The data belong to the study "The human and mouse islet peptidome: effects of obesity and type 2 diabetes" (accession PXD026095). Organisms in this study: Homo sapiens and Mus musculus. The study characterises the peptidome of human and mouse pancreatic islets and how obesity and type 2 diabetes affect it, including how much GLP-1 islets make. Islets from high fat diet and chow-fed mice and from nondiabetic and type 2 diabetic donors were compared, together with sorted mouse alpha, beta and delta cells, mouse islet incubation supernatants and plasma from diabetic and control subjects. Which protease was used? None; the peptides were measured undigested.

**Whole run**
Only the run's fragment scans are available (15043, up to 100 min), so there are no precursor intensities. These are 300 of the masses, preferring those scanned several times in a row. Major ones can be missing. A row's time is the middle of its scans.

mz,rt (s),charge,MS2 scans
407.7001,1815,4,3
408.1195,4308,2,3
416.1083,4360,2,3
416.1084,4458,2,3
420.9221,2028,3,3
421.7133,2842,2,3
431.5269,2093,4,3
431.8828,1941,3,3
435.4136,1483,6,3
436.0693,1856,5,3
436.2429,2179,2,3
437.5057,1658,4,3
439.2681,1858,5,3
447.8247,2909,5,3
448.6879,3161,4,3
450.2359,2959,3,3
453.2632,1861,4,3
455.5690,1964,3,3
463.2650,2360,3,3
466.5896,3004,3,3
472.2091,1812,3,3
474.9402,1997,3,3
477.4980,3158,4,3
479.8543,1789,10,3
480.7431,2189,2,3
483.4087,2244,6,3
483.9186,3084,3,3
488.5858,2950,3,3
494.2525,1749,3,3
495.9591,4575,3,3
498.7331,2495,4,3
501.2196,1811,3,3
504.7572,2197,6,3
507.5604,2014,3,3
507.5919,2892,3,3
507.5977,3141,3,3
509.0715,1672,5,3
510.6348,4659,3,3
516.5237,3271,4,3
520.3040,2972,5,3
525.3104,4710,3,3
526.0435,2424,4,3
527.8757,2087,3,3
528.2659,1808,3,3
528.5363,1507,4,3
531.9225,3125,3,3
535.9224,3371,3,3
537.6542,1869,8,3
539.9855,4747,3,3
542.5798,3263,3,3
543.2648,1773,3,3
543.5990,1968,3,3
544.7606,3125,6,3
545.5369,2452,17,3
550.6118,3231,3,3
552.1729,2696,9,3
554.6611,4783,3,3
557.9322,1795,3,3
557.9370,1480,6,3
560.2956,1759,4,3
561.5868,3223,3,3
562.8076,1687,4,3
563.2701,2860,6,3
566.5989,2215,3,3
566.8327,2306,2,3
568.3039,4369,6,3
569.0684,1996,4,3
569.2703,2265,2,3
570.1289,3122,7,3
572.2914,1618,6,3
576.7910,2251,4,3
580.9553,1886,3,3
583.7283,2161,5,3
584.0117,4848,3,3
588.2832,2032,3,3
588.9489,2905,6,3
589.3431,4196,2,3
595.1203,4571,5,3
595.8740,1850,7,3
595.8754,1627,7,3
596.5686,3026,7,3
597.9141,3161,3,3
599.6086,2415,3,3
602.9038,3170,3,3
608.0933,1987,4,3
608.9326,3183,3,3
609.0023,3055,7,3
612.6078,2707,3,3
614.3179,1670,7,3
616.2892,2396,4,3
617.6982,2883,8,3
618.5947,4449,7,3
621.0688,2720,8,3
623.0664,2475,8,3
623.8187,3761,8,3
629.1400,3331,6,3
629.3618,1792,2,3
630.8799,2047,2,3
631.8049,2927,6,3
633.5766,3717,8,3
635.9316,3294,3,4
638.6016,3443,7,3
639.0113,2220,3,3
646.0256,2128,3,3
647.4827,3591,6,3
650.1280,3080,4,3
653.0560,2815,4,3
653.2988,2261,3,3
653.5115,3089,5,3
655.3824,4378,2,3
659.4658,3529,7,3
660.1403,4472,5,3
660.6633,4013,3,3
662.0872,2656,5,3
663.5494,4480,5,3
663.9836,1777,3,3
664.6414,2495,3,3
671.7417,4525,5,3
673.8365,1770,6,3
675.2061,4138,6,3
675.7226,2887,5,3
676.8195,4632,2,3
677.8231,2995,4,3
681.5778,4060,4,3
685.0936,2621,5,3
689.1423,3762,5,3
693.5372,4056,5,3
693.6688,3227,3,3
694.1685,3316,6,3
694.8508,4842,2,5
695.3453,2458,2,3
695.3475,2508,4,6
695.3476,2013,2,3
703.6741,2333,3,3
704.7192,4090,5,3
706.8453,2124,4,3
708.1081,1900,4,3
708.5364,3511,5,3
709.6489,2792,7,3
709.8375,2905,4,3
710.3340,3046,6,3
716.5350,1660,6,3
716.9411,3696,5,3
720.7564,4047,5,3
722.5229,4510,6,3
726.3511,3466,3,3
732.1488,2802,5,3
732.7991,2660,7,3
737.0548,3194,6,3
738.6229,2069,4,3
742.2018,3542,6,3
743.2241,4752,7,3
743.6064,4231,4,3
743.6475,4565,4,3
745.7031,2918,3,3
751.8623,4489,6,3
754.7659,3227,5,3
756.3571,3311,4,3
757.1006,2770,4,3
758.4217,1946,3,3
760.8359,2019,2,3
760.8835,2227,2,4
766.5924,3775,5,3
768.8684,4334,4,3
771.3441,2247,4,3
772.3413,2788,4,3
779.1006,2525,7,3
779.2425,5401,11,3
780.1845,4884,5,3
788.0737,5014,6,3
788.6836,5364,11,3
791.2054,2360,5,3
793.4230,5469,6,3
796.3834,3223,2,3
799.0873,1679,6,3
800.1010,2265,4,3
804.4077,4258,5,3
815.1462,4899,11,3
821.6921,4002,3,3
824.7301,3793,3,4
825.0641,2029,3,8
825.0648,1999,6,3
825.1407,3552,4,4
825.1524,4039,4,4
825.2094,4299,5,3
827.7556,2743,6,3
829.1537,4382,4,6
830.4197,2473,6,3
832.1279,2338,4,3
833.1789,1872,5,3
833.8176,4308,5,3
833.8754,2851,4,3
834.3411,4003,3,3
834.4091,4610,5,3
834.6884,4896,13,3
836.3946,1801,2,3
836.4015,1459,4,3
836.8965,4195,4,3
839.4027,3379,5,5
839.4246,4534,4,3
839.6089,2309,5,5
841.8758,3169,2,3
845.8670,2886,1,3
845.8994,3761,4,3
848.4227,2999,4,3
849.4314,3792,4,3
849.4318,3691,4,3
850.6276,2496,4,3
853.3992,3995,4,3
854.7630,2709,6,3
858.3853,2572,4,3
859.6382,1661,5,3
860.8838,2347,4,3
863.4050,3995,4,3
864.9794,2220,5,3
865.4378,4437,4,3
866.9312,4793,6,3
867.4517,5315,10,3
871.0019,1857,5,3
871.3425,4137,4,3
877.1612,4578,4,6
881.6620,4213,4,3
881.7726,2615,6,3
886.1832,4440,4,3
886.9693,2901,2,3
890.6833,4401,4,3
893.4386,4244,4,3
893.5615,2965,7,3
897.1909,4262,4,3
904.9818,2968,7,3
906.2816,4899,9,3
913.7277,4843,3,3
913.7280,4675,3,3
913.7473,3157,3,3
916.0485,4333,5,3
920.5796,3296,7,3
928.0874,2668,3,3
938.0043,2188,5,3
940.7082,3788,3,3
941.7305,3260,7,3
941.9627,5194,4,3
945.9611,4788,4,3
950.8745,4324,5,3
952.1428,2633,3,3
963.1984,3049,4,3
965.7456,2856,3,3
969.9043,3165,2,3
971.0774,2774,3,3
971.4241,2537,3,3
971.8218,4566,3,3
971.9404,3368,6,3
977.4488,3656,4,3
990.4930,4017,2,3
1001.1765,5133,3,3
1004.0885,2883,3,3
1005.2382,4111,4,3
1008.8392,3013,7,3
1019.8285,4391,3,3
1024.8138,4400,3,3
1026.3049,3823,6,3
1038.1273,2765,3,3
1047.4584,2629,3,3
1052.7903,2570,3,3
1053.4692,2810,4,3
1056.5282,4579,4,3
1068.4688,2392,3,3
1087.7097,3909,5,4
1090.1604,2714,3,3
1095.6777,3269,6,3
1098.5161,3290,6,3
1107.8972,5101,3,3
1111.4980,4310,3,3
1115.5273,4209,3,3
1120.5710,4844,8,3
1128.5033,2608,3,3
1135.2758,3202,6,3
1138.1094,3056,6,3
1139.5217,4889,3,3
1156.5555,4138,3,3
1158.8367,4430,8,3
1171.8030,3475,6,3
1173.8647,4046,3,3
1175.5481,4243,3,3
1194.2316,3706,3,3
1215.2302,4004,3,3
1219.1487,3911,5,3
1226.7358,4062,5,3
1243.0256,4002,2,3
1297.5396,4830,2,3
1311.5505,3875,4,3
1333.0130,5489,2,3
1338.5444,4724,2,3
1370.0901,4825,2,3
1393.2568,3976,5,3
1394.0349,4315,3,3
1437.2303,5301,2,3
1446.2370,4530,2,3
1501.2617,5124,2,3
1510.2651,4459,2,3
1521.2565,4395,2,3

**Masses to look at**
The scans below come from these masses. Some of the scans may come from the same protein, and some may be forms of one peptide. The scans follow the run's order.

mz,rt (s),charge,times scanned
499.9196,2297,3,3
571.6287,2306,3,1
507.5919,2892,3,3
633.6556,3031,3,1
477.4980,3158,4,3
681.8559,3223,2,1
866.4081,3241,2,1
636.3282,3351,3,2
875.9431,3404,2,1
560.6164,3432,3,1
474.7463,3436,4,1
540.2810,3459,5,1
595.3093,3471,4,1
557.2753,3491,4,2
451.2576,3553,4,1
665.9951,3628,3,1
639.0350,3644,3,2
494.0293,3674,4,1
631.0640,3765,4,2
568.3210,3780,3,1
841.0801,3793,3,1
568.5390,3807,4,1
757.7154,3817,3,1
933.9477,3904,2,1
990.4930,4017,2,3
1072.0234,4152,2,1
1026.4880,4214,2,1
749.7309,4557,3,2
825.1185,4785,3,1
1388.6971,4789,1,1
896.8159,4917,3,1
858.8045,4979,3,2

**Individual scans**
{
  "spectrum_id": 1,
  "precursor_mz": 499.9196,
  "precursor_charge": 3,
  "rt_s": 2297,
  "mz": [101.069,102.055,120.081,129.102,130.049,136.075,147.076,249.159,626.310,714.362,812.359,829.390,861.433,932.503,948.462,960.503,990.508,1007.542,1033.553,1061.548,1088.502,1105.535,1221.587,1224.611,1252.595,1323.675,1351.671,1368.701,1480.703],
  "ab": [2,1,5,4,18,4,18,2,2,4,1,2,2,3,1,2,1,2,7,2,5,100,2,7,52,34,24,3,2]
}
Putative peptide: YLDSRRAQDFVQ
Conf.: good
Source protein: Pro-glucagon (GCG, P01275, Homo sapiens)
Fragment annotation:
147.076,y1
1221.587,y10
990.508,b8
1105.535,b9
1252.595,b10
1351.671,b11
130.049,y1-NH3
1088.502,b9-NH3
249.159,a2
1224.611,a10
1323.675,a11
120.081,imm. F
136.075,imm. Y

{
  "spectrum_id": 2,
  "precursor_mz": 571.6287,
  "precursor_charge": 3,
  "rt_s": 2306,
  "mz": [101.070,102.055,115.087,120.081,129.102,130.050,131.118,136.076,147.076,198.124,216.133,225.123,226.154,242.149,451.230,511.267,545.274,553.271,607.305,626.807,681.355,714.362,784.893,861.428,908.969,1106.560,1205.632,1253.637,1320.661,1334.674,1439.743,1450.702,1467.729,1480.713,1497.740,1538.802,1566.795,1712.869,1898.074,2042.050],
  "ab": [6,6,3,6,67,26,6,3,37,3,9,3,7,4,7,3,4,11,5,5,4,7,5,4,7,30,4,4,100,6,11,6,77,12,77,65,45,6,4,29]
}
Relative to scan 1, this peptide measures about 215.13 Da heavier. Recurring here: that scan's y1. Shifted by that mass: scan 1's b8 to 1205.632 (b10 here), b9 to 1320.661 (b11 here), b10 to 1467.729 (b12 here), b11 to 1566.795 (b13 here).
Putative peptide: SKYLDSRRAQDFVQ
Conf.: firm
Source protein: Pro-glucagon (GCG, P01275, Homo sapiens)
Fragment annotation:
147.076,y1
1106.560,y9
1334.674,y11
1497.740,y12
216.133,b2
607.305,b5
1205.632,b10
1320.661,b11
1467.729,b12
1566.795,b13
130.050,y1-NH3
545.274,y9-NH3++
1480.713,y12-NH3
198.124,b2-H2O
1450.702,b12-NH3
1538.802,a13
1712.869,precursor
101.070,imm. Q
120.081,imm. F
136.076,imm. Y

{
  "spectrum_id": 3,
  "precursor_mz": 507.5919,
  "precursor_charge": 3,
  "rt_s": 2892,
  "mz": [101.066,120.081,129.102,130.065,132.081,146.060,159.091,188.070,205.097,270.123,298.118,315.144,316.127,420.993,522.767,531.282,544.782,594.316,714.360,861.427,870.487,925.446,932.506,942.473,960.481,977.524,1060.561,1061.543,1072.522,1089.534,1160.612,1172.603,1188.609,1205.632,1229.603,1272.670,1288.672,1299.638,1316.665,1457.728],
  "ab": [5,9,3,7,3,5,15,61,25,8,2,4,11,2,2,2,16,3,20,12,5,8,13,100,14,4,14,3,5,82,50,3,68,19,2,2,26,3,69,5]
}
Putative peptide: LDSRRAQDFVQW
Conf.: good
Source protein: Pro-glucagon (GCG, P01275, Homo sapiens)
Fragment annotation:
205.097,y1
942.473,b8
1089.534,b9
1188.609,b10
1316.665,b11
315.144,y2-H2O
316.127,y2-NH3
925.446,b8-NH3
1072.522,b9-NH3
1299.638,b11-NH3
1061.543,a9
1160.612,a10
1288.672,a11
120.081,imm. F
159.091,imm. W

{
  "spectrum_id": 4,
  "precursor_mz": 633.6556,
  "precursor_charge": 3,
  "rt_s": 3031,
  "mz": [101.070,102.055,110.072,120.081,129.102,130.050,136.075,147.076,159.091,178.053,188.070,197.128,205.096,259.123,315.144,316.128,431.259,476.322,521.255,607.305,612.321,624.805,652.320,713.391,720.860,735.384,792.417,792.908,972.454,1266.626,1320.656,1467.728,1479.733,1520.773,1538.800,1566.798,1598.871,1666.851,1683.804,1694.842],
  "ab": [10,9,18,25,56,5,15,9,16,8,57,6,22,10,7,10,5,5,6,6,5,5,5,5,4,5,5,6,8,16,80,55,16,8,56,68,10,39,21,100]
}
Compared with scan 2, the neutral mass is about 186.08 Da heavier. The peaks in common include scan 2's b5, b11, b12 and b13. Moved by the same mass: scan 2's y11 to 1520.773 (y12 here), y12 to 1683.804 (y13 here).
Putative peptide: SKYLDSRRAQDFVQW
Conf.: firm
Source protein: Pro-glucagon (GCG, P01275, Homo sapiens)
Fragment annotation:
205.096,y1
1520.773,y12
1683.804,y13
607.305,b5
1320.656,b11
1467.728,b12
1566.798,b13
1694.842,b14
315.144,y2-H2O
316.128,y2-NH3
652.320,b11-NH3++
1538.800,a13
1666.851,a14
101.070,imm. Q
120.081,imm. F
136.075,imm. Y
159.091,imm. W

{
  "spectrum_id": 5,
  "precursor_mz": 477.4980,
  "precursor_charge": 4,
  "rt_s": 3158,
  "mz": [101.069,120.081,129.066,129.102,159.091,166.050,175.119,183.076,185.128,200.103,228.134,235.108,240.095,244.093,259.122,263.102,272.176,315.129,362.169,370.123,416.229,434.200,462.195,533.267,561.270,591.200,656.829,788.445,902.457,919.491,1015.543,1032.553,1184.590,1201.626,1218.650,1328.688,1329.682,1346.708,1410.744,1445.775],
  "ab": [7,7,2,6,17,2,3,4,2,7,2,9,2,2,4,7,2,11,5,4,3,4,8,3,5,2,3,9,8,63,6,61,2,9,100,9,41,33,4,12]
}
Putative peptide: AQDFVQWLMNTKRNR
Conf.: firm
Source protein: Pro-glucagon (GCG, P01275, Homo sapiens)
Fragment annotation:
175.119,y1
788.445,y6
919.491,y7
1218.650,y9
1346.708,y10
1445.775,y11
200.103,b2
315.129,b3
462.195,b4
561.270,b5
902.457,y7-NH3
1015.543,y8-NH3
1201.626,y9-NH3
1328.688,y10-H2O
1329.682,y10-NH3
183.076,b2-NH3
434.200,a4
533.267,a5
228.134,internal VQ
235.108,internal DF-CO
244.093,internal QD
263.102,internal DF
362.169,internal DFV
101.069,imm. Q
120.081,imm. F
159.091,imm. W

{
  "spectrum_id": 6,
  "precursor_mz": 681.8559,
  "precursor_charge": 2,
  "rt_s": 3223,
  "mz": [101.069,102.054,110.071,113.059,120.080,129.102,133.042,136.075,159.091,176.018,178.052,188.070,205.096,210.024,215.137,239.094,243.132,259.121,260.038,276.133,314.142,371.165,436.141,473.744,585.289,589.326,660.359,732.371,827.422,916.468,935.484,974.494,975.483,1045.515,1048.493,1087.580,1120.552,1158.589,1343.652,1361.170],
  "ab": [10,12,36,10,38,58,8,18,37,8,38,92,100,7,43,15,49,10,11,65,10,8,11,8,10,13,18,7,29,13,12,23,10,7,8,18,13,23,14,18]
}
Putative peptide: LEGQAAKEFIAW
Conf.: firm
Source protein: Pro-glucagon (GCG, P01275, Homo sapiens)
Fragment annotation:
205.096,y1
276.133,y2
935.484,y8
243.132,b2
827.422,b8
974.494,b9
1087.580,b10
215.137,a2
101.069,imm. Q
102.054,imm. E
120.080,imm. F
159.091,imm. W

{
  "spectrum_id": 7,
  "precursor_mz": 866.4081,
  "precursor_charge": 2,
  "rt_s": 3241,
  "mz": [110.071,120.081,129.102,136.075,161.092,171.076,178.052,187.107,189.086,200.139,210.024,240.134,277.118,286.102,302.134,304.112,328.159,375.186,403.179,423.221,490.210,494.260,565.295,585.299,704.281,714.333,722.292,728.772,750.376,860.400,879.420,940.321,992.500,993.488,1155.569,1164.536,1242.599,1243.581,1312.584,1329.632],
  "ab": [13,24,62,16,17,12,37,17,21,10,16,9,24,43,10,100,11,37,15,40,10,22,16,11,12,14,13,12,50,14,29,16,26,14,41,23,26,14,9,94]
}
Putative peptide: TSDVSSYLEGQAAKEF
Conf.: firm
Source protein: Pro-glucagon (GCG, P01275, Homo sapiens)
Fragment annotation:
423.221,y3
494.260,y4
565.295,y5
750.376,y7
879.420,y8
992.500,y9
1155.569,y10
1242.599,y11
1329.632,y12
189.086,b2
304.112,b3
403.179,b4
490.210,b5
277.118,y2-H2O
1312.584,y12-NH3
171.076,b2-H2O
286.102,b3-H2O
722.292,b7-H2O
161.092,a2
375.186,a4
187.107,internal VS
200.139,internal AK
302.134,internal SDV
328.159,internal GQAA
120.081,imm. F
136.075,imm. Y

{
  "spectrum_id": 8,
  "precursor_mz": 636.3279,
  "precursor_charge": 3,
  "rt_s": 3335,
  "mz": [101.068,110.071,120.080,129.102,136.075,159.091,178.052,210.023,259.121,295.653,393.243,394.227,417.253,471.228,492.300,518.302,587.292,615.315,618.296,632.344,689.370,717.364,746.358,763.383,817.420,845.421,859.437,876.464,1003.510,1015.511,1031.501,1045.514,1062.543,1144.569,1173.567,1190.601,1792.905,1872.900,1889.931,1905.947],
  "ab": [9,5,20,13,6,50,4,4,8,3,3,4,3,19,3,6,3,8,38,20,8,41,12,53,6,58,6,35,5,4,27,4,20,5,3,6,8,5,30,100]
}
Putative peptide: RAQDFVQWLMNTKRN
Conf.: firm
Source protein: Pro-glucagon (GCG, P01275, Homo sapiens)
Fragment annotation:
417.253,y3
518.302,y4
632.344,y5
763.383,y6
876.464,y7
1062.543,y8
1190.601,y9
471.228,b4
618.296,b5
717.364,b6
845.421,b7
1031.501,b8
615.315,y5-NH3
746.358,y6-NH3
859.437,y7-NH3
1045.514,y8-NH3
1173.567,y9-NH3
587.292,y9-NH3++
689.370,a6
1003.510,a8
120.080,imm. F
159.091,imm. W

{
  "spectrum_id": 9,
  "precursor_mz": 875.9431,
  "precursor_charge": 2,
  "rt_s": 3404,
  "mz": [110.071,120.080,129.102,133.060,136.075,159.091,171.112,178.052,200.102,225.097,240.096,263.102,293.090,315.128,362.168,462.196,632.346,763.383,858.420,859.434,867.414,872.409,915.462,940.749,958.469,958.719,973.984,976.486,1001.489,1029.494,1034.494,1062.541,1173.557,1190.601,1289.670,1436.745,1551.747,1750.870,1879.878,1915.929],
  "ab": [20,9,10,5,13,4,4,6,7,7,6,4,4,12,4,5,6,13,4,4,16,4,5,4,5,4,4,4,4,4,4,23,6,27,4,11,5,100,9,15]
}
Compared with scan 8, the neutral mass is about 156.09 Da lighter. Shared peaks include that scan's y5, y6, y8 and y9. Shifted by that mass: scan 8's b5 to 462.196 (b4 here).
Putative peptide: AQDFVQWLMNTKRN
Conf.: good
Source protein: Pro-glucagon (GCG, P01275, Homo sapiens)
Fragment annotation:
133.060,y1
632.346,y5
763.383,y6
1062.541,y8
1190.601,y9
1289.670,y10
1436.745,y11
200.102,b2
315.128,b3
462.196,b4
859.434,y7-NH3
867.414,precursor-NH3++
362.168,internal DFV
120.080,imm. F
159.091,imm. W

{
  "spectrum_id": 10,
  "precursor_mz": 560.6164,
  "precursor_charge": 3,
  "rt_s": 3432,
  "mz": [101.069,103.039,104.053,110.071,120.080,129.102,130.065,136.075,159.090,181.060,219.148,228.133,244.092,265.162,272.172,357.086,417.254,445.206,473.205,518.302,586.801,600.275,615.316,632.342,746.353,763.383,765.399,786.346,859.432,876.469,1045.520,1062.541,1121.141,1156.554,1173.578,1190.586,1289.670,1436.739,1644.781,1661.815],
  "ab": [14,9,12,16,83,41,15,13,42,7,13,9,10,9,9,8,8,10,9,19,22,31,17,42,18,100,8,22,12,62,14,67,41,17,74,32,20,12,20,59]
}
Relative to scan 9, the neutral mass is about 71.04 Da lighter. The peaks in common include scan 9's y5, y6, y8, y10 and y11.
Putative peptide: QDFVQWLMNTKRN
Conf.: firm
Source protein: Pro-glucagon (GCG, P01275, Homo sapiens)
Fragment annotation:
417.254,y3
518.302,y4
632.342,y5
763.383,y6
876.469,y7
1062.541,y8
1289.670,y10
1436.739,y11
244.092,b2
615.316,y5-NH3
746.353,y6-NH3
859.432,y7-NH3
1045.520,y8-NH3
1173.578,y9-NH3
586.801,y9-H2O++
473.205,b4-NH3
600.275,b5-H2O
786.346,b6-H2O
101.069,a1
228.133,internal VQ
104.053,imm. M
120.080,imm. F
159.090,imm. W

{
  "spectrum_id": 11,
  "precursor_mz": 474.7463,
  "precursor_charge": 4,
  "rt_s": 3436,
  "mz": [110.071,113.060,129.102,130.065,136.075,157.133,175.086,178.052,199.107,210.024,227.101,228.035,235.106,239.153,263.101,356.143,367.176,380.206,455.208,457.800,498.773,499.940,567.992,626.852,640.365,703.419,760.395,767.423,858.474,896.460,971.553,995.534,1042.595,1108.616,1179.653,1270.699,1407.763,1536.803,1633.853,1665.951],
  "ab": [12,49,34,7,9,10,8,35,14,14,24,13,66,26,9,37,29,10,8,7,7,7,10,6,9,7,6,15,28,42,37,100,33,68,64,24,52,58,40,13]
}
Putative peptide: DFPEEVAIVEELGRRH
Conf.: firm
Source protein: Pro-glucagon (GCG, P01275, Homo sapiens)
Fragment annotation:
767.423,y6
896.460,y7
995.534,y8
1108.616,y9
1179.653,y10
1407.763,y12
1536.803,y13
1633.853,y14
263.101,b2
760.395,y13-NH3++
235.106,a2
199.107,internal PE-CO
227.101,internal PE
356.143,internal PEE
455.208,internal PEEV
110.071,imm. H

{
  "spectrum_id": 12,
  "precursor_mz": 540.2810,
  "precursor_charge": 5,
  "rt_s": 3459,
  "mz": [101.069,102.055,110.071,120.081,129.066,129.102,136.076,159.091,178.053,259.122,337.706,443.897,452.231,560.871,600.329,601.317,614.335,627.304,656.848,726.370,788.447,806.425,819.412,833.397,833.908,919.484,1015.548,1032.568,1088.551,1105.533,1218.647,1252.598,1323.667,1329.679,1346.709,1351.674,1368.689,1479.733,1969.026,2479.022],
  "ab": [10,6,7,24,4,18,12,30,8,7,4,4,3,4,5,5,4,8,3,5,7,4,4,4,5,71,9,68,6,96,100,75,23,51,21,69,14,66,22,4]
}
Compared with scan 5, the neutral mass is about 790.41 Da heavier. Shared peaks include scan 5's y6, y7, y9 and y10. Shifted by that mass: that scan's b3 to 1105.533 (b9 here), b4 to 1252.598 (b10 here), b5 to 1351.674 (b11 here).
Putative peptide: YLDSRRAQDFVQWLMNTKRNR
Conf.: good
Source protein: Pro-glucagon (GCG, P01275, Homo sapiens)
Fragment annotation:
337.706,y5++
788.447,y6
919.484,y7
1032.568,y8
1218.647,y9
1346.709,y10
1105.533,b9
1252.598,b10
1351.674,b11
1479.733,b12
833.397,b13++
1015.548,y8-NH3
601.317,y9-NH3++
1329.679,y10-NH3
1323.667,a11
101.069,imm. Q
120.081,imm. F
136.076,imm. Y
159.091,imm. W

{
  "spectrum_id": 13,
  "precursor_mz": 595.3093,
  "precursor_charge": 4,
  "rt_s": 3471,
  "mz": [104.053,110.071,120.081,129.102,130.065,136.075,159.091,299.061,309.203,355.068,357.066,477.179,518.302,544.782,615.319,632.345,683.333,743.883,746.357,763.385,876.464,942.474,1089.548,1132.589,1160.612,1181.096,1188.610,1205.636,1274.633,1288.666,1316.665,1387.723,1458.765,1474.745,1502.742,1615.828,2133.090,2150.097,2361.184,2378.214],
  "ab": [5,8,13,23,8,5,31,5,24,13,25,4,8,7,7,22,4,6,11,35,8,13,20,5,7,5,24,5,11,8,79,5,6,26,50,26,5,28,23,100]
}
Against scan 8, this peptide measures about 471.25 Da heavier. Shared peaks include scan 8's y4, y5, y6 and y7. Shifted by that mass: that scan's b4 to 942.474 (b8 here), b5 to 1089.548 (b9 here), b6 to 1188.610 (b10 here), b7 to 1316.665 (b11 here), b8 to 1502.742 (b12 here).
Putative peptide: LDSRRAQDFVQWLMNTKRN
Conf.: firm
Source protein: Pro-glucagon (GCG, P01275, Homo sapiens)
Fragment annotation:
518.302,y4
632.345,y5
763.385,y6
876.464,y7
2150.097,y17
942.474,b8
1089.548,b9
1188.610,b10
1316.665,b11
1502.742,b12
1615.828,b13
615.319,y5-NH3
746.357,y6-NH3
1160.612,a10
1288.666,a11
1474.745,a12
2378.214,precursor
104.053,imm. M
120.081,imm. F
159.091,imm. W

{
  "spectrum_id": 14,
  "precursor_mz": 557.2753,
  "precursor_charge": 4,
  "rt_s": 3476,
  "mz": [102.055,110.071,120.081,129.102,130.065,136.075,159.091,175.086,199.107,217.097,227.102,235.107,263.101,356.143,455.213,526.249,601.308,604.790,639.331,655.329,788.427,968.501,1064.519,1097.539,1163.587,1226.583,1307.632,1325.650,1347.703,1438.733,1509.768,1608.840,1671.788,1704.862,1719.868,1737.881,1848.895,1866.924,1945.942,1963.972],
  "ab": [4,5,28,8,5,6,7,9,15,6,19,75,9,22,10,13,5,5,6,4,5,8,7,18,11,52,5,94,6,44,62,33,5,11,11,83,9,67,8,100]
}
Against scan 11, this peptide measures about 330.12 Da heavier. Recurring here: that scan's b2. Moved by the same mass: that scan's y6 to 1097.539 (y10 here), y7 to 1226.583 (y11 here), y8 to 1325.650 (y12 here), y9 to 1438.733 (y13 here), y10 to 1509.768 (y14 here).
Putative peptide: DFPEEVAIVEELGRRHADGS
Conf.: firm
Source protein: Pro-glucagon (GCG, P01275, Homo sapiens)
Fragment annotation:
968.501,y9
1097.539,y10
1226.583,y11
1325.650,y12
1438.733,y13
1509.768,y14
1608.840,y15
1737.881,y16
1866.924,y17
1963.972,y18
655.329,y18+++
263.101,b2
604.790,y11-H2O++
1307.632,y12-H2O
1719.868,y16-H2O
235.107,a2
199.107,internal PE-CO
227.102,internal PE
356.143,internal PEE
455.213,internal PEEV
526.249,internal PEEVA
639.331,internal PEEVAI
102.055,imm. E
110.071,imm. H
120.081,imm. F

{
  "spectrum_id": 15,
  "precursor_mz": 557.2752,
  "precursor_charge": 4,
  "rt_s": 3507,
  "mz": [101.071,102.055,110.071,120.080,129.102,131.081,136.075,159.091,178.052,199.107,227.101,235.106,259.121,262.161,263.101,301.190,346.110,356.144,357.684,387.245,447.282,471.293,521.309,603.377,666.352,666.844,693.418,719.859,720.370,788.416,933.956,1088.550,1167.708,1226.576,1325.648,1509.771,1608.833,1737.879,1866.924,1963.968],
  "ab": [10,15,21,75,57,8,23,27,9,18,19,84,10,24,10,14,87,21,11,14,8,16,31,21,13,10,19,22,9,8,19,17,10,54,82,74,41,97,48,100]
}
The same precursor as scan 14. Shared peaks include that scan's b2, y11, y12, y14, y15, y16, y17 and y18.
Putative peptide: DFPEEVAIVEELGRRHADGS
Conf.: good
Source protein: Pro-glucagon (GCG, P01275, Homo sapiens)
Fragment annotation:
1226.576,y11
1325.648,y12
719.859,y13++
1509.771,y14
1608.833,y15
1737.879,y16
1866.924,y17
933.956,y17++
1963.968,y18
263.101,b2
235.106,a2
199.107,internal PE-CO
227.101,internal PE
356.144,internal PEE
102.055,imm. E
110.071,imm. H
120.080,imm. F

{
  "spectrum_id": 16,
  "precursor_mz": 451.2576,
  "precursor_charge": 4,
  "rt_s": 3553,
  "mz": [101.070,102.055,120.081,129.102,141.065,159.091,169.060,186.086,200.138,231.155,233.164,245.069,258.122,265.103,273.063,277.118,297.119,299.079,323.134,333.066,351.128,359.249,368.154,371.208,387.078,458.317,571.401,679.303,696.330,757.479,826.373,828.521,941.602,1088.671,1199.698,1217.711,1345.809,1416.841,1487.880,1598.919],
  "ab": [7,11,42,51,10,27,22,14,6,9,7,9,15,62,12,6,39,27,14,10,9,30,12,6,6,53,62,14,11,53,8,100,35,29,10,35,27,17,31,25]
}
Putative peptide: EGQAAKEFIAWLVKGR-[Amidated]
Conf.: firm
Source protein: Pro-glucagon (GCG, P01275, Homo sapiens)
Fragment annotation:
231.155,y2
359.249,y3
458.317,y4
571.401,y5
757.479,y6
828.521,y7
941.602,y8
1088.671,y9
1217.711,y10
1345.809,y11
1416.841,y12
1487.880,y13
1199.698,y10-H2O
1598.919,y14-NH3
169.060,b2-H2O
297.119,b3-H2O
368.154,b4-H2O
696.330,b7-H2O
102.055,a1
186.086,internal GQ
200.138,internal AK
258.122,internal AW
277.118,internal EF
371.208,internal IAW
101.070,imm. Q
120.081,imm. F
159.091,imm. W

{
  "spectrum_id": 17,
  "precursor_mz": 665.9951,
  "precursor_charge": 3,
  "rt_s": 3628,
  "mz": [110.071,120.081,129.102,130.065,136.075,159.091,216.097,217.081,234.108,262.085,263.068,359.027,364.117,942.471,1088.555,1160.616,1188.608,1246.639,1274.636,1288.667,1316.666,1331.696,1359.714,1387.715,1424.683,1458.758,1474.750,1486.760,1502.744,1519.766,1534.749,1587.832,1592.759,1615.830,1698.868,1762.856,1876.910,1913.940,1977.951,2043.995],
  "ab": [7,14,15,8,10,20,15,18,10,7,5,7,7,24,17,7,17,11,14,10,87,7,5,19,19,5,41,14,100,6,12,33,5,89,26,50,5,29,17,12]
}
Relative to scan 13, the neutral mass is about 382.24 Da lighter. Shared peaks include that scan's b8, b10, b11, b12 and b13.
Putative peptide: LDSRRAQDFVQWLM[Oxidation]NT
Conf.: good
Source protein: Pro-glucagon (GCG, P01275, Homo sapiens)
Fragment annotation:
234.108,y2
942.471,b8
1188.608,b10
1316.666,b11
1502.744,b12
1615.830,b13
1762.856,b14
1876.910,b15
216.097,y2-H2O
217.081,y2-NH3
364.117,y3-NH3
1698.868,b14-CH4SO
1160.616,a10
1288.667,a11
1474.750,a12
1587.832,a13
262.085,internal M[Oxidation]N
120.081,imm. F
159.091,imm. W

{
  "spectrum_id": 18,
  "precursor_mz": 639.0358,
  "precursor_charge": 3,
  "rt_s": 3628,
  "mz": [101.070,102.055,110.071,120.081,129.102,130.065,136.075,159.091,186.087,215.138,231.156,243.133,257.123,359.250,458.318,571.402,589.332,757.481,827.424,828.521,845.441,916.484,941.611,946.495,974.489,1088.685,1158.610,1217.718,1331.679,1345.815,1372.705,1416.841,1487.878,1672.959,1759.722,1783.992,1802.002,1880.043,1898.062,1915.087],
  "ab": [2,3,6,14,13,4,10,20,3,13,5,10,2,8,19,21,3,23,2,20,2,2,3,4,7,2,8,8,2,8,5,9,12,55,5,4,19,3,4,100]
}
Against scan 16, the neutral mass is about 113.08 Da heavier. Recurring here: scan 16's y4, y5, y6, y7, y10, y11, y12 and y13.
Putative peptide: LEGQAAKEFIAWLVKGR-[Amidated]
Conf.: firm
Source protein: Pro-glucagon (GCG, P01275, Homo sapiens)
Fragment annotation:
231.156,y2
359.250,y3
458.318,y4
571.402,y5
757.481,y6
828.521,y7
1217.718,y10
1345.815,y11
1416.841,y12
1487.878,y13
1672.959,y15
1802.002,y16
243.133,b2
827.424,b8
974.489,b9
1158.610,b11
1783.992,y16-H2O
215.138,a2
946.495,a9
1915.087,precursor
186.087,internal GQ
257.123,internal GQA
101.070,imm. Q
102.055,imm. E
120.081,imm. F
159.091,imm. W

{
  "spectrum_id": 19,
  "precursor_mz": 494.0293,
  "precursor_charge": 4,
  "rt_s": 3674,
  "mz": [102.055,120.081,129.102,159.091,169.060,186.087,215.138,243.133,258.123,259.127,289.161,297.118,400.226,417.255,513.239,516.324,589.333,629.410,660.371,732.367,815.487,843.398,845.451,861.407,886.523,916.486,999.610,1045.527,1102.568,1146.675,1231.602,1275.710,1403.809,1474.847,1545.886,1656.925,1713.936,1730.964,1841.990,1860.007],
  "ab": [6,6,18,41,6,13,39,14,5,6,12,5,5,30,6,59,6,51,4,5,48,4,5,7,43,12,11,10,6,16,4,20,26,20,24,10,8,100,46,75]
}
Compared with scan 6, this peptide measures about 610.39 Da heavier. The peaks in common include scan 6's b2. Moved by the same mass: that scan's y1 to 815.487 (y7 here), y2 to 886.523 (y8 here), y8 to 1545.886 (y14 here).
Putative peptide: LEGQAAKEFIAWLVKGRG
Conf.: firm
Source protein: Pro-glucagon (GCG, P01275, Homo sapiens)
Fragment annotation:
289.161,y3
417.255,y4
516.324,y5
629.410,y6
815.487,y7
886.523,y8
999.610,y9
1146.675,y10
1275.710,y11
1403.809,y12
1474.847,y13
1545.886,y14
1730.964,y16
1860.007,y17
243.133,b2
400.226,y4-NH3
1656.925,y15-NH3
1713.936,y16-NH3
1841.990,y17-H2O
215.138,a2
186.087,internal GQ
258.123,internal AW
102.055,imm. E
120.081,imm. F
159.091,imm. W

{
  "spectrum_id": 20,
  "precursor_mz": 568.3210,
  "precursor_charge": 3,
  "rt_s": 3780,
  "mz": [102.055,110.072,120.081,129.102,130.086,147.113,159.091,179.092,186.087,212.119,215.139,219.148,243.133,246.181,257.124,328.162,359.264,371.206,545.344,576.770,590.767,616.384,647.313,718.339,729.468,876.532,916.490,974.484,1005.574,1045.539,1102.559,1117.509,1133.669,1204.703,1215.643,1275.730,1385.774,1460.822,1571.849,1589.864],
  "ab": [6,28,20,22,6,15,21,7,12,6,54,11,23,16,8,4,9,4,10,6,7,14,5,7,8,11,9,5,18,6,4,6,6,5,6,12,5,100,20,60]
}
Against scan 19, the neutral mass is about 270.15 Da lighter. Shared peaks include that scan's b2. Moved by the same mass: scan 19's y4 to 147.113 (y1 here), y5 to 246.181 (y2 here), y6 to 359.264 (y3 here), y7 to 545.344 (y4 here), y8 to 616.384 (y5 here).
Putative peptide: LEGQAAKEFIAWLVK
Conf.: firm
Source protein: Pro-glucagon (GCG, P01275, Homo sapiens)
Fragment annotation:
147.113,y1
246.181,y2
359.264,y3
545.344,y4
616.384,y5
729.468,y6
876.532,y7
1005.574,y8
1133.669,y9
1204.703,y10
1460.822,y13
1589.864,y14
243.133,b2
974.484,b9
129.102,y1-H2O
130.086,y1-NH3
1571.849,y14-H2O
215.139,a2
186.087,internal GQ
257.124,internal GQA
328.162,internal GQAA
371.206,internal IAW
102.055,imm. E
120.081,imm. F
159.091,imm. W

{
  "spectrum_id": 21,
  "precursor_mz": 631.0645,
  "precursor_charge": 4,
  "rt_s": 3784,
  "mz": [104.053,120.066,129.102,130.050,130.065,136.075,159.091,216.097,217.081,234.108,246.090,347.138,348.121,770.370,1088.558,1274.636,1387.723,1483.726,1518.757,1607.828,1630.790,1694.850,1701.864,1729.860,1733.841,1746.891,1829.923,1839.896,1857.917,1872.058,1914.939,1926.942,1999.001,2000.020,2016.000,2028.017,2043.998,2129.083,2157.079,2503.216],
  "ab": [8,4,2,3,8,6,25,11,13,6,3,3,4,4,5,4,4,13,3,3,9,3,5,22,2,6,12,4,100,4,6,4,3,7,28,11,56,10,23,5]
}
Putative peptide: YSKYLDSRRAQDFVQWLMNT
Conf.: good
Source protein: Pro-glucagon (GCG, P01275, Homo sapiens)
Fragment annotation:
120.066,y1
234.108,y2
770.370,b6
1483.726,b12
1630.790,b13
1729.860,b14
1857.917,b15
2043.998,b16
2157.079,b17
216.097,y2-H2O
217.081,y2-NH3
347.138,y3-H2O
348.121,y3-NH3
1733.841,y14-H2O
1839.896,b15-H2O
1701.864,a14
1829.923,a15
2016.000,a16
2129.083,a17
246.090,internal MN
104.053,imm. M
136.075,imm. Y
159.091,imm. W

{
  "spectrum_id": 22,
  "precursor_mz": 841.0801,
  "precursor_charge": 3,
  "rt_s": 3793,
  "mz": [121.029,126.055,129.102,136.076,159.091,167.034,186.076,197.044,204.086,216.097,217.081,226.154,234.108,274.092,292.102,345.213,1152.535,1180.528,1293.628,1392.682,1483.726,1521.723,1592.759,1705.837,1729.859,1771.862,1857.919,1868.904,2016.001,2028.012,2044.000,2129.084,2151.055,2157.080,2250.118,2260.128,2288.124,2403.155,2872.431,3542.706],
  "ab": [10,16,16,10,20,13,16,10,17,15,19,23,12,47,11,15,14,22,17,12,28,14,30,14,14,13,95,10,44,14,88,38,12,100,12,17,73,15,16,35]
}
Same neutral mass as scan 21, at another charge and at about the same time. Recurring here: that scan's b12, b14, b15, b16, b17 and y2.
Putative peptide: YSKYLDSRRAQDFVQWLMNT
Conf.: good
Source protein: Pro-glucagon (GCG, P01275, Homo sapiens)
Fragment annotation:
234.108,y2
1483.726,b12
1729.859,b14
1857.919,b15
2044.000,b16
2157.080,b17
2288.124,b18
216.097,y2-H2O
217.081,y2-NH3
2016.001,a16
2129.084,a17
2260.128,a18
136.076,imm. Y
159.091,imm. W

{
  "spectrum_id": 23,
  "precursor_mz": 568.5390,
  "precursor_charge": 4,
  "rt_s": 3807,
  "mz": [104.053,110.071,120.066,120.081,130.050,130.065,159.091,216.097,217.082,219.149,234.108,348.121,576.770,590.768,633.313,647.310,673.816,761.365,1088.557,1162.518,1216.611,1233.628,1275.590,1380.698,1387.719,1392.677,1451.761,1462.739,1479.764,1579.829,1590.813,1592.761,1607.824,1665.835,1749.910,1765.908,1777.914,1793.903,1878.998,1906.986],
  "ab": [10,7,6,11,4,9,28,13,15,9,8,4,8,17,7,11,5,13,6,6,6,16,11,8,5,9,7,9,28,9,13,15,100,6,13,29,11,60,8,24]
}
Relative to scan 22, the neutral mass is about 250.09 Da lighter. Shared peaks include that scan's y2. Moved by the same mass: that scan's b12 to 1233.628 (b10 here), b14 to 1479.764 (b12 here), b15 to 1607.824 (b13 here), b16 to 1793.903 (b14 here), b17 to 1906.986 (b15 here).
Putative peptide: KYLDSRRAQDFVQWLMNT
Conf.: good
Source protein: Pro-glucagon (GCG, P01275, Homo sapiens)
Fragment annotation:
120.066,y1
234.108,y2
1233.628,b10
1380.698,b11
1479.764,b12
1607.824,b13
1793.903,b14
1906.986,b15
216.097,y2-H2O
217.082,y2-NH3
348.121,y3-NH3
1216.611,b10-NH3
1462.739,b12-NH3
1579.829,a13
1765.908,a14
1878.998,a15
104.053,imm. M
120.081,imm. F
159.091,imm. W

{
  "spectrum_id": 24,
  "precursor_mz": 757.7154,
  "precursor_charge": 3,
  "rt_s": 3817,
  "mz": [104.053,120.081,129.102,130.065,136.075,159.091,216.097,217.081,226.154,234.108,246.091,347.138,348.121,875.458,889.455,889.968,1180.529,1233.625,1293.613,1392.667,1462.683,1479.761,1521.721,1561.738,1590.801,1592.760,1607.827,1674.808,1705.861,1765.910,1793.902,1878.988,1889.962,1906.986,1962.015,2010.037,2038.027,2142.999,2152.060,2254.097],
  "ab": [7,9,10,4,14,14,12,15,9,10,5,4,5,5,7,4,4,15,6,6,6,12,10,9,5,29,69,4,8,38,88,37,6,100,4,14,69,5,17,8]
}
Same neutral mass as scan 23, at another charge and at about the same time. Recurring here: scan 23's b10, b12, b13, b14, b15 and y2.
Putative peptide: KYLDSRRAQDFVQWLMNT
Conf.: good
Source protein: Pro-glucagon (GCG, P01275, Homo sapiens)
Fragment annotation:
234.108,y2
1233.625,b10
1479.761,b12
1607.827,b13
1793.902,b14
1906.986,b15
2038.027,b16
2152.060,b17
216.097,y2-H2O
217.081,y2-NH3
347.138,y3-H2O
348.121,y3-NH3
1590.801,b13-NH3
1889.962,b15-NH3
1765.910,a14
1878.988,a15
2010.037,a16
246.091,internal MN
104.053,imm. M
120.081,imm. F
136.075,imm. Y
159.091,imm. W

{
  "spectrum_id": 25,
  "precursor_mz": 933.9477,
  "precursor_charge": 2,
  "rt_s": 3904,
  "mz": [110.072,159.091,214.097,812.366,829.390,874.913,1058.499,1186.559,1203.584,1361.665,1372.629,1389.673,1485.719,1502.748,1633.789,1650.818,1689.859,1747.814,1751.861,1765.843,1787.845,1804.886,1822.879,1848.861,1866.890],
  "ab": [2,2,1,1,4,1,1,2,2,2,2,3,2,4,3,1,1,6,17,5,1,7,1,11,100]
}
Compared with scan 24, this peptide measures about 404.24 Da lighter. Moved by the same mass: scan 24's b10 to 829.390 (b7 here), b13 to 1203.584 (b10 here), b14 to 1389.673 (b11 here), b15 to 1502.748 (b12 here), b16 to 1633.789 (b13 here).
Putative peptide: DSRRAQDFVQWLMNT
Conf.: firm
Source protein: Pro-glucagon (GCG, P01275, Homo sapiens)
Fragment annotation:
1751.861,y14
829.390,b7
1203.584,b10
1389.673,b11
1502.748,b12
1633.789,b13
812.366,b7-NH3
1058.499,b9-NH3
1186.559,b10-NH3
1372.629,b11-NH3
1485.719,b12-NH3
1361.665,a11
1866.890,precursor
159.091,imm. W

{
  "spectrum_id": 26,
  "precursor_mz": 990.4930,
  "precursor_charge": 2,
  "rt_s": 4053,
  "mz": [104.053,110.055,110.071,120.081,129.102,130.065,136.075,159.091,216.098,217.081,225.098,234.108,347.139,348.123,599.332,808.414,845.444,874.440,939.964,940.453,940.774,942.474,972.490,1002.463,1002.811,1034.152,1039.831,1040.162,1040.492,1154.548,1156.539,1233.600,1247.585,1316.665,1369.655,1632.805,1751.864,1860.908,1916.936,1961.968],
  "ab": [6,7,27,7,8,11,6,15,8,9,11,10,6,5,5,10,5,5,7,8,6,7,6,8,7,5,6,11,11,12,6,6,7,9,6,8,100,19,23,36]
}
Relative to scan 17, the neutral mass is about 15.99 Da lighter. Recurring here: scan 17's b8, b11 and y2. Shifted by that mass: scan 17's b15 to 1860.908.
Putative peptide: LDSRRAQDFVQWLMNT
Conf.: good
Source protein: Pro-glucagon (GCG, P01275, Homo sapiens)
Fragment annotation:
234.108,y2
1751.864,y14
942.474,b8
1316.665,b11
808.414,b13++
1860.908,b15
216.098,y2-H2O
217.081,y2-NH3
347.139,y3-H2O
348.123,y3-NH3
104.053,imm. M
120.081,imm. F
159.091,imm. W

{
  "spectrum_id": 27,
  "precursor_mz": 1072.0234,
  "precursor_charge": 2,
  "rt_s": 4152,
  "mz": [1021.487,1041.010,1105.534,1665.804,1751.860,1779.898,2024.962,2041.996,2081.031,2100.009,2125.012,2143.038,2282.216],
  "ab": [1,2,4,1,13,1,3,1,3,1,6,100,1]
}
Against scan 25, this peptide measures about 276.15 Da heavier. The peaks in common include that scan's y14. Moved by the same mass: that scan's b7 to 1105.534 (b9 here), b11 to 1665.804 (b13 here).
Putative peptide: YLDSRRAQDFVQWLMNT
Conf.: tentative
Source protein: Pro-glucagon (GCG, P01275, Homo sapiens), if the peptide is right
Fragment annotation:
1751.860,y14
1105.534,b9
1665.804,b13
1021.487,y8-NH3
2143.038,precursor

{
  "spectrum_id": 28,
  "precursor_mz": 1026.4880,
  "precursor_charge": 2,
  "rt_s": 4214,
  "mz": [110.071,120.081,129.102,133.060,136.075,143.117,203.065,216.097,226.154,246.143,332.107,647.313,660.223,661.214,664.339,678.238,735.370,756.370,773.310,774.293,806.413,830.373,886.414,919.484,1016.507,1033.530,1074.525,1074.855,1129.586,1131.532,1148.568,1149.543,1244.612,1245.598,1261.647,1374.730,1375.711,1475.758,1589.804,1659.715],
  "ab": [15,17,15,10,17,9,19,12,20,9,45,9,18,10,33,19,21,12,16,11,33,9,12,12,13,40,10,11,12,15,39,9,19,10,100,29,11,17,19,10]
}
Putative peptide: SDEMNTILDNLAARDFIN
Conf.: firm
Source protein: Pro-glucagon (GCG, P01275, Homo sapiens)
Fragment annotation:
133.060,y1
246.143,y2
664.339,y5
735.370,y6
806.413,y7
919.484,y8
1033.530,y9
1148.568,y10
1261.647,y11
1374.730,y12
1475.758,y13
1589.804,y14
203.065,b2
332.107,b3
678.238,b6
830.373,b15++
647.313,y5-NH3
1016.507,y9-NH3
1131.532,y10-NH3
1244.612,y11-NH3
660.223,b6-H2O
661.214,b6-NH3
773.310,b7-H2O
774.293,b7-NH3
216.097,internal NT
120.081,imm. F

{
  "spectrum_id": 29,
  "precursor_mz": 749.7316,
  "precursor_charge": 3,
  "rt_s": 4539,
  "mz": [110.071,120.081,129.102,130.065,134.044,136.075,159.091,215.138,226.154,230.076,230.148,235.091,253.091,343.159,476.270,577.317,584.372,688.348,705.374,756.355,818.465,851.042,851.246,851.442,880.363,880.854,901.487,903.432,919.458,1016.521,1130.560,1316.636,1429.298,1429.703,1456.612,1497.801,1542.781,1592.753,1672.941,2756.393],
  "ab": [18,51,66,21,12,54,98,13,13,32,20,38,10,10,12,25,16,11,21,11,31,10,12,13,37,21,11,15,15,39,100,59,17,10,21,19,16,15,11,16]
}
Putative peptide: DNLAARDFINWLIQTKITD
Conf.: firm
Source protein: Pro-glucagon (GCG, P01275, Homo sapiens)
Fragment annotation:
134.044,y1
235.091,y2
476.270,y4
577.317,y5
705.374,y6
818.465,y7
230.076,b2
343.159,b3
756.355,b7
903.432,b8
1016.521,b9
1130.560,b10
1316.636,b11
1429.703,b12
1542.781,b13
688.348,y6-NH3
215.138,internal IT
230.148,internal TK
120.081,imm. F
159.091,imm. W

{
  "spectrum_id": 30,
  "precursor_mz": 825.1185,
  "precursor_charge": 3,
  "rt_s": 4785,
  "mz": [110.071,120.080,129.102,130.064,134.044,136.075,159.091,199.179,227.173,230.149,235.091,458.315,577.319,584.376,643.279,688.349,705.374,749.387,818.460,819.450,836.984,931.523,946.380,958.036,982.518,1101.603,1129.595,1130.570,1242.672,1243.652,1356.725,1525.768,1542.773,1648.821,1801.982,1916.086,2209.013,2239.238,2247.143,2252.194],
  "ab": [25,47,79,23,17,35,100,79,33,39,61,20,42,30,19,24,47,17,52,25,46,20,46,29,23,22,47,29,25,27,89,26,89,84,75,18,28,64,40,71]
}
Relative to scan 29, this peptide measures about 226.16 Da heavier. Shared peaks include scan 29's y1, y2, y5, y6 and y7. Moved by the same mass: that scan's b7 to 982.518 (b9 here), b8 to 1129.595 (b10 here), b9 to 1242.672 (b11 here), b10 to 1356.725 (b12 here), b11 to 1542.773 (b13 here).
Putative peptide: ILDNLAARDFINWLIQTKITD
Conf.: firm
Source protein: Pro-glucagon (GCG, P01275, Homo sapiens)
Fragment annotation:
134.044,y1
235.091,y2
577.319,y5
705.374,y6
818.460,y7
931.523,y8
2247.143,y19
227.173,b2
982.518,b9
1129.595,b10
1242.672,b11
1356.725,b12
1542.773,b13
2239.238,b19
688.349,y6-NH3
1525.768,b13-NH3
199.179,a2
1101.603,a10
819.450,precursor-NH3+++
230.149,internal TK
120.080,imm. F
159.091,imm. W

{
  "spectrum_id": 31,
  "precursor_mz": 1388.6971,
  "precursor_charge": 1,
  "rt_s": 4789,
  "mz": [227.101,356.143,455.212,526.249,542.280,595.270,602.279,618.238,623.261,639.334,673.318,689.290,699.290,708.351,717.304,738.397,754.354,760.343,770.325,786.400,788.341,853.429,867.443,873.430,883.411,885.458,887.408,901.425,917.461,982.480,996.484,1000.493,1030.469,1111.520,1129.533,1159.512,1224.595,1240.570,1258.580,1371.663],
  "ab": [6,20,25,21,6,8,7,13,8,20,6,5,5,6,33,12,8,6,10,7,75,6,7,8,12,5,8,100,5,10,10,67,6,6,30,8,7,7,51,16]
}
Putative peptide: DFPEEVAIVEEL-[Amidated]
Conf.: firm
Source protein: Pro-glucagon (GCG, P01275, Homo sapiens)
Fragment annotation:
618.238,b5
717.304,b6
788.341,b7
901.425,b8
1000.493,b9
1129.533,b10
1258.580,b11
699.290,b6-H2O
770.325,b7-H2O
883.411,b8-H2O
982.480,b9-H2O
1111.520,b10-H2O
1240.570,b11-H2O
760.343,a7
873.430,a8
1371.663,precursor-NH3
227.101,internal PE
356.143,internal PEE
455.212,internal PEEV
526.249,internal PEEVA
639.334,internal PEEVAI

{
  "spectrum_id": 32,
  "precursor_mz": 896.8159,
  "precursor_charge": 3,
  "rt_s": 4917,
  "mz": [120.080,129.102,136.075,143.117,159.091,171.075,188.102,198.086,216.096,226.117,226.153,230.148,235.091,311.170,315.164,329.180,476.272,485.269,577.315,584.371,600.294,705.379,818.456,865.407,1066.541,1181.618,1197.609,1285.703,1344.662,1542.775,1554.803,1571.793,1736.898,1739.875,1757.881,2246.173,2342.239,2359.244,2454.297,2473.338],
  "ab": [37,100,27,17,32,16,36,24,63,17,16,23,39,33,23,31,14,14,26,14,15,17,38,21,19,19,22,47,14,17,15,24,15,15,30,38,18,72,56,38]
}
Against scan 30, this peptide measures about 215.09 Da heavier. The peaks in common include scan 30's y2, y5, y6 and y7. Shifted by that mass: scan 30's b9 to 1197.609 (b11 here), b12 to 1571.793 (b14 here), b13 to 1757.881 (b15 here).
Putative peptide: NTILDNLAARDFINWLIQTKITD
Conf.: good
Source protein: Pro-glucagon (GCG, P01275, Homo sapiens)
Fragment annotation:
235.091,y2
476.272,y4
577.315,y5
705.379,y6
818.456,y7
2473.338,y21
216.096,b2
329.180,b3
1197.609,b11
1571.793,b14
1757.881,b15
2342.239,y20-H2O
198.086,b2-H2O
311.170,b3-H2O
1554.803,b14-NH3
1739.875,b15-H2O
188.102,a2
230.148,internal TK
120.080,imm. F
159.091,imm. W

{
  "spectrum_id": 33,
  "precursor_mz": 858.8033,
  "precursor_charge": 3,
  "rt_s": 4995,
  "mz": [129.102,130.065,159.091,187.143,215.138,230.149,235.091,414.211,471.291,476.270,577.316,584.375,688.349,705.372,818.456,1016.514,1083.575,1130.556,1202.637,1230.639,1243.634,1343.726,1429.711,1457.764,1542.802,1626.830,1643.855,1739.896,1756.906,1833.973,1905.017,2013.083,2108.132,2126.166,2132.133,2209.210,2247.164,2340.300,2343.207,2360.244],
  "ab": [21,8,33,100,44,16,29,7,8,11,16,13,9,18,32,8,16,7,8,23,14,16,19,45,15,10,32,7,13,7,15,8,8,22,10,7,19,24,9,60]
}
Against scan 30, this peptide measures about 101.05 Da heavier. The peaks in common include that scan's y2, y5, y6, y7 and y19. Shifted by that mass: that scan's b9 to 1083.575 (b10 here), b10 to 1230.639 (b11 here), b11 to 1343.726 (b12 here), b12 to 1457.764 (b13 here), b13 to 1643.855 (b14 here).
Putative peptide: TILDNLAARDFINWLIQTKITD
Conf.: firm
Source protein: Pro-glucagon (GCG, P01275, Homo sapiens)
Fragment annotation:
235.091,y2
476.270,y4
577.316,y5
705.372,y6
818.456,y7
1833.973,y15
1905.017,y16
2132.133,y18
2247.164,y19
2360.244,y20
215.138,b2
1083.575,b10
1230.639,b11
1343.726,b12
1457.764,b13
1643.855,b14
2340.300,b20
688.349,y6-NH3
2343.207,y20-NH3
1626.830,b14-NH3
1739.896,b15-NH3
2209.210,b19-H2O
187.143,a2
230.149,internal TK
414.211,internal INW
471.291,internal IQTK
159.091,imm. W

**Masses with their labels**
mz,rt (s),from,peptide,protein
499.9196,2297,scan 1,YLDSRRAQDFVQ,GCG
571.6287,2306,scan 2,SKYLDSRRAQDFVQ,GCG
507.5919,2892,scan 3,LDSRRAQDFVQW,GCG
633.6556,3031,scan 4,SKYLDSRRAQDFVQW,GCG
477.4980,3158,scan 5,AQDFVQWLMNTKRNR,GCG
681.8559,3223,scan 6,LEGQAAKEFIAW,GCG
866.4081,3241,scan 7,TSDVSSYLEGQAAKEF,GCG
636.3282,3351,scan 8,RAQDFVQWLMNTKRN,GCG
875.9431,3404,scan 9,AQDFVQWLMNTKRN,GCG
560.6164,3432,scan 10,QDFVQWLMNTKRN,GCG
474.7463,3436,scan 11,DFPEEVAIVEELGRRH,GCG
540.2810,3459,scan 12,YLDSRRAQDFVQWLMNTKRNR,GCG
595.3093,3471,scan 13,LDSRRAQDFVQWLMNTKRN,GCG
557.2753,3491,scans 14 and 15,DFPEEVAIVEELGRRHADGS,GCG
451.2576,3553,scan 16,EGQAAKEFIAWLVKGR-[Amidated],GCG
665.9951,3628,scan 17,LDSRRAQDFVQWLM[Oxidation]NT,GCG
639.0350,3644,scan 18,LEGQAAKEFIAWLVKGR-[Amidated],GCG
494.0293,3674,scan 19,LEGQAAKEFIAWLVKGRG,GCG
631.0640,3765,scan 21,YSKYLDSRRAQDFVQWLMNT,GCG
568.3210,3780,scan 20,LEGQAAKEFIAWLVK,GCG
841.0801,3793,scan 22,YSKYLDSRRAQDFVQWLMNT,GCG
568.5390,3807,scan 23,KYLDSRRAQDFVQWLMNT,GCG
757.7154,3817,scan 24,KYLDSRRAQDFVQWLMNT,GCG
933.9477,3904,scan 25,DSRRAQDFVQWLMNT,GCG
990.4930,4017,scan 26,LDSRRAQDFVQWLMNT,GCG
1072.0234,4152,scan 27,YLDSRRAQDFVQWLMNT (uncertain),"GCG, if the peptide is right"
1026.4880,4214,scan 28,SDEMNTILDNLAARDFIN,GCG
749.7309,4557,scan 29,DNLAARDFINWLIQTKITD,GCG
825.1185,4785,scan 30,ILDNLAARDFINWLIQTKITD,GCG
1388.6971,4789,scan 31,DFPEEVAIVEEL-[Amidated],GCG
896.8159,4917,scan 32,NTILDNLAARDFINWLIQTKITD,GCG
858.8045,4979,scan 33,TILDNLAARDFINWLIQTKITD,GCG

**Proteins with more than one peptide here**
- Scans 1, 2, 3, 4, 5, 6, 7, 8, 9, 10, 11, 12, 13, 14, 15, 16, 17, 18, 19, 20, 21, 22, 23, 24, 25, 26, 28, 29, 30, 31, 32 and 33: 28 peptides of Pro-glucagon (GCG, P01275, Homo sapiens). These scans cover residues 62-85, 104-128, 131-150 and 152-178 of its 180 residues. Scan 27 may belong here too.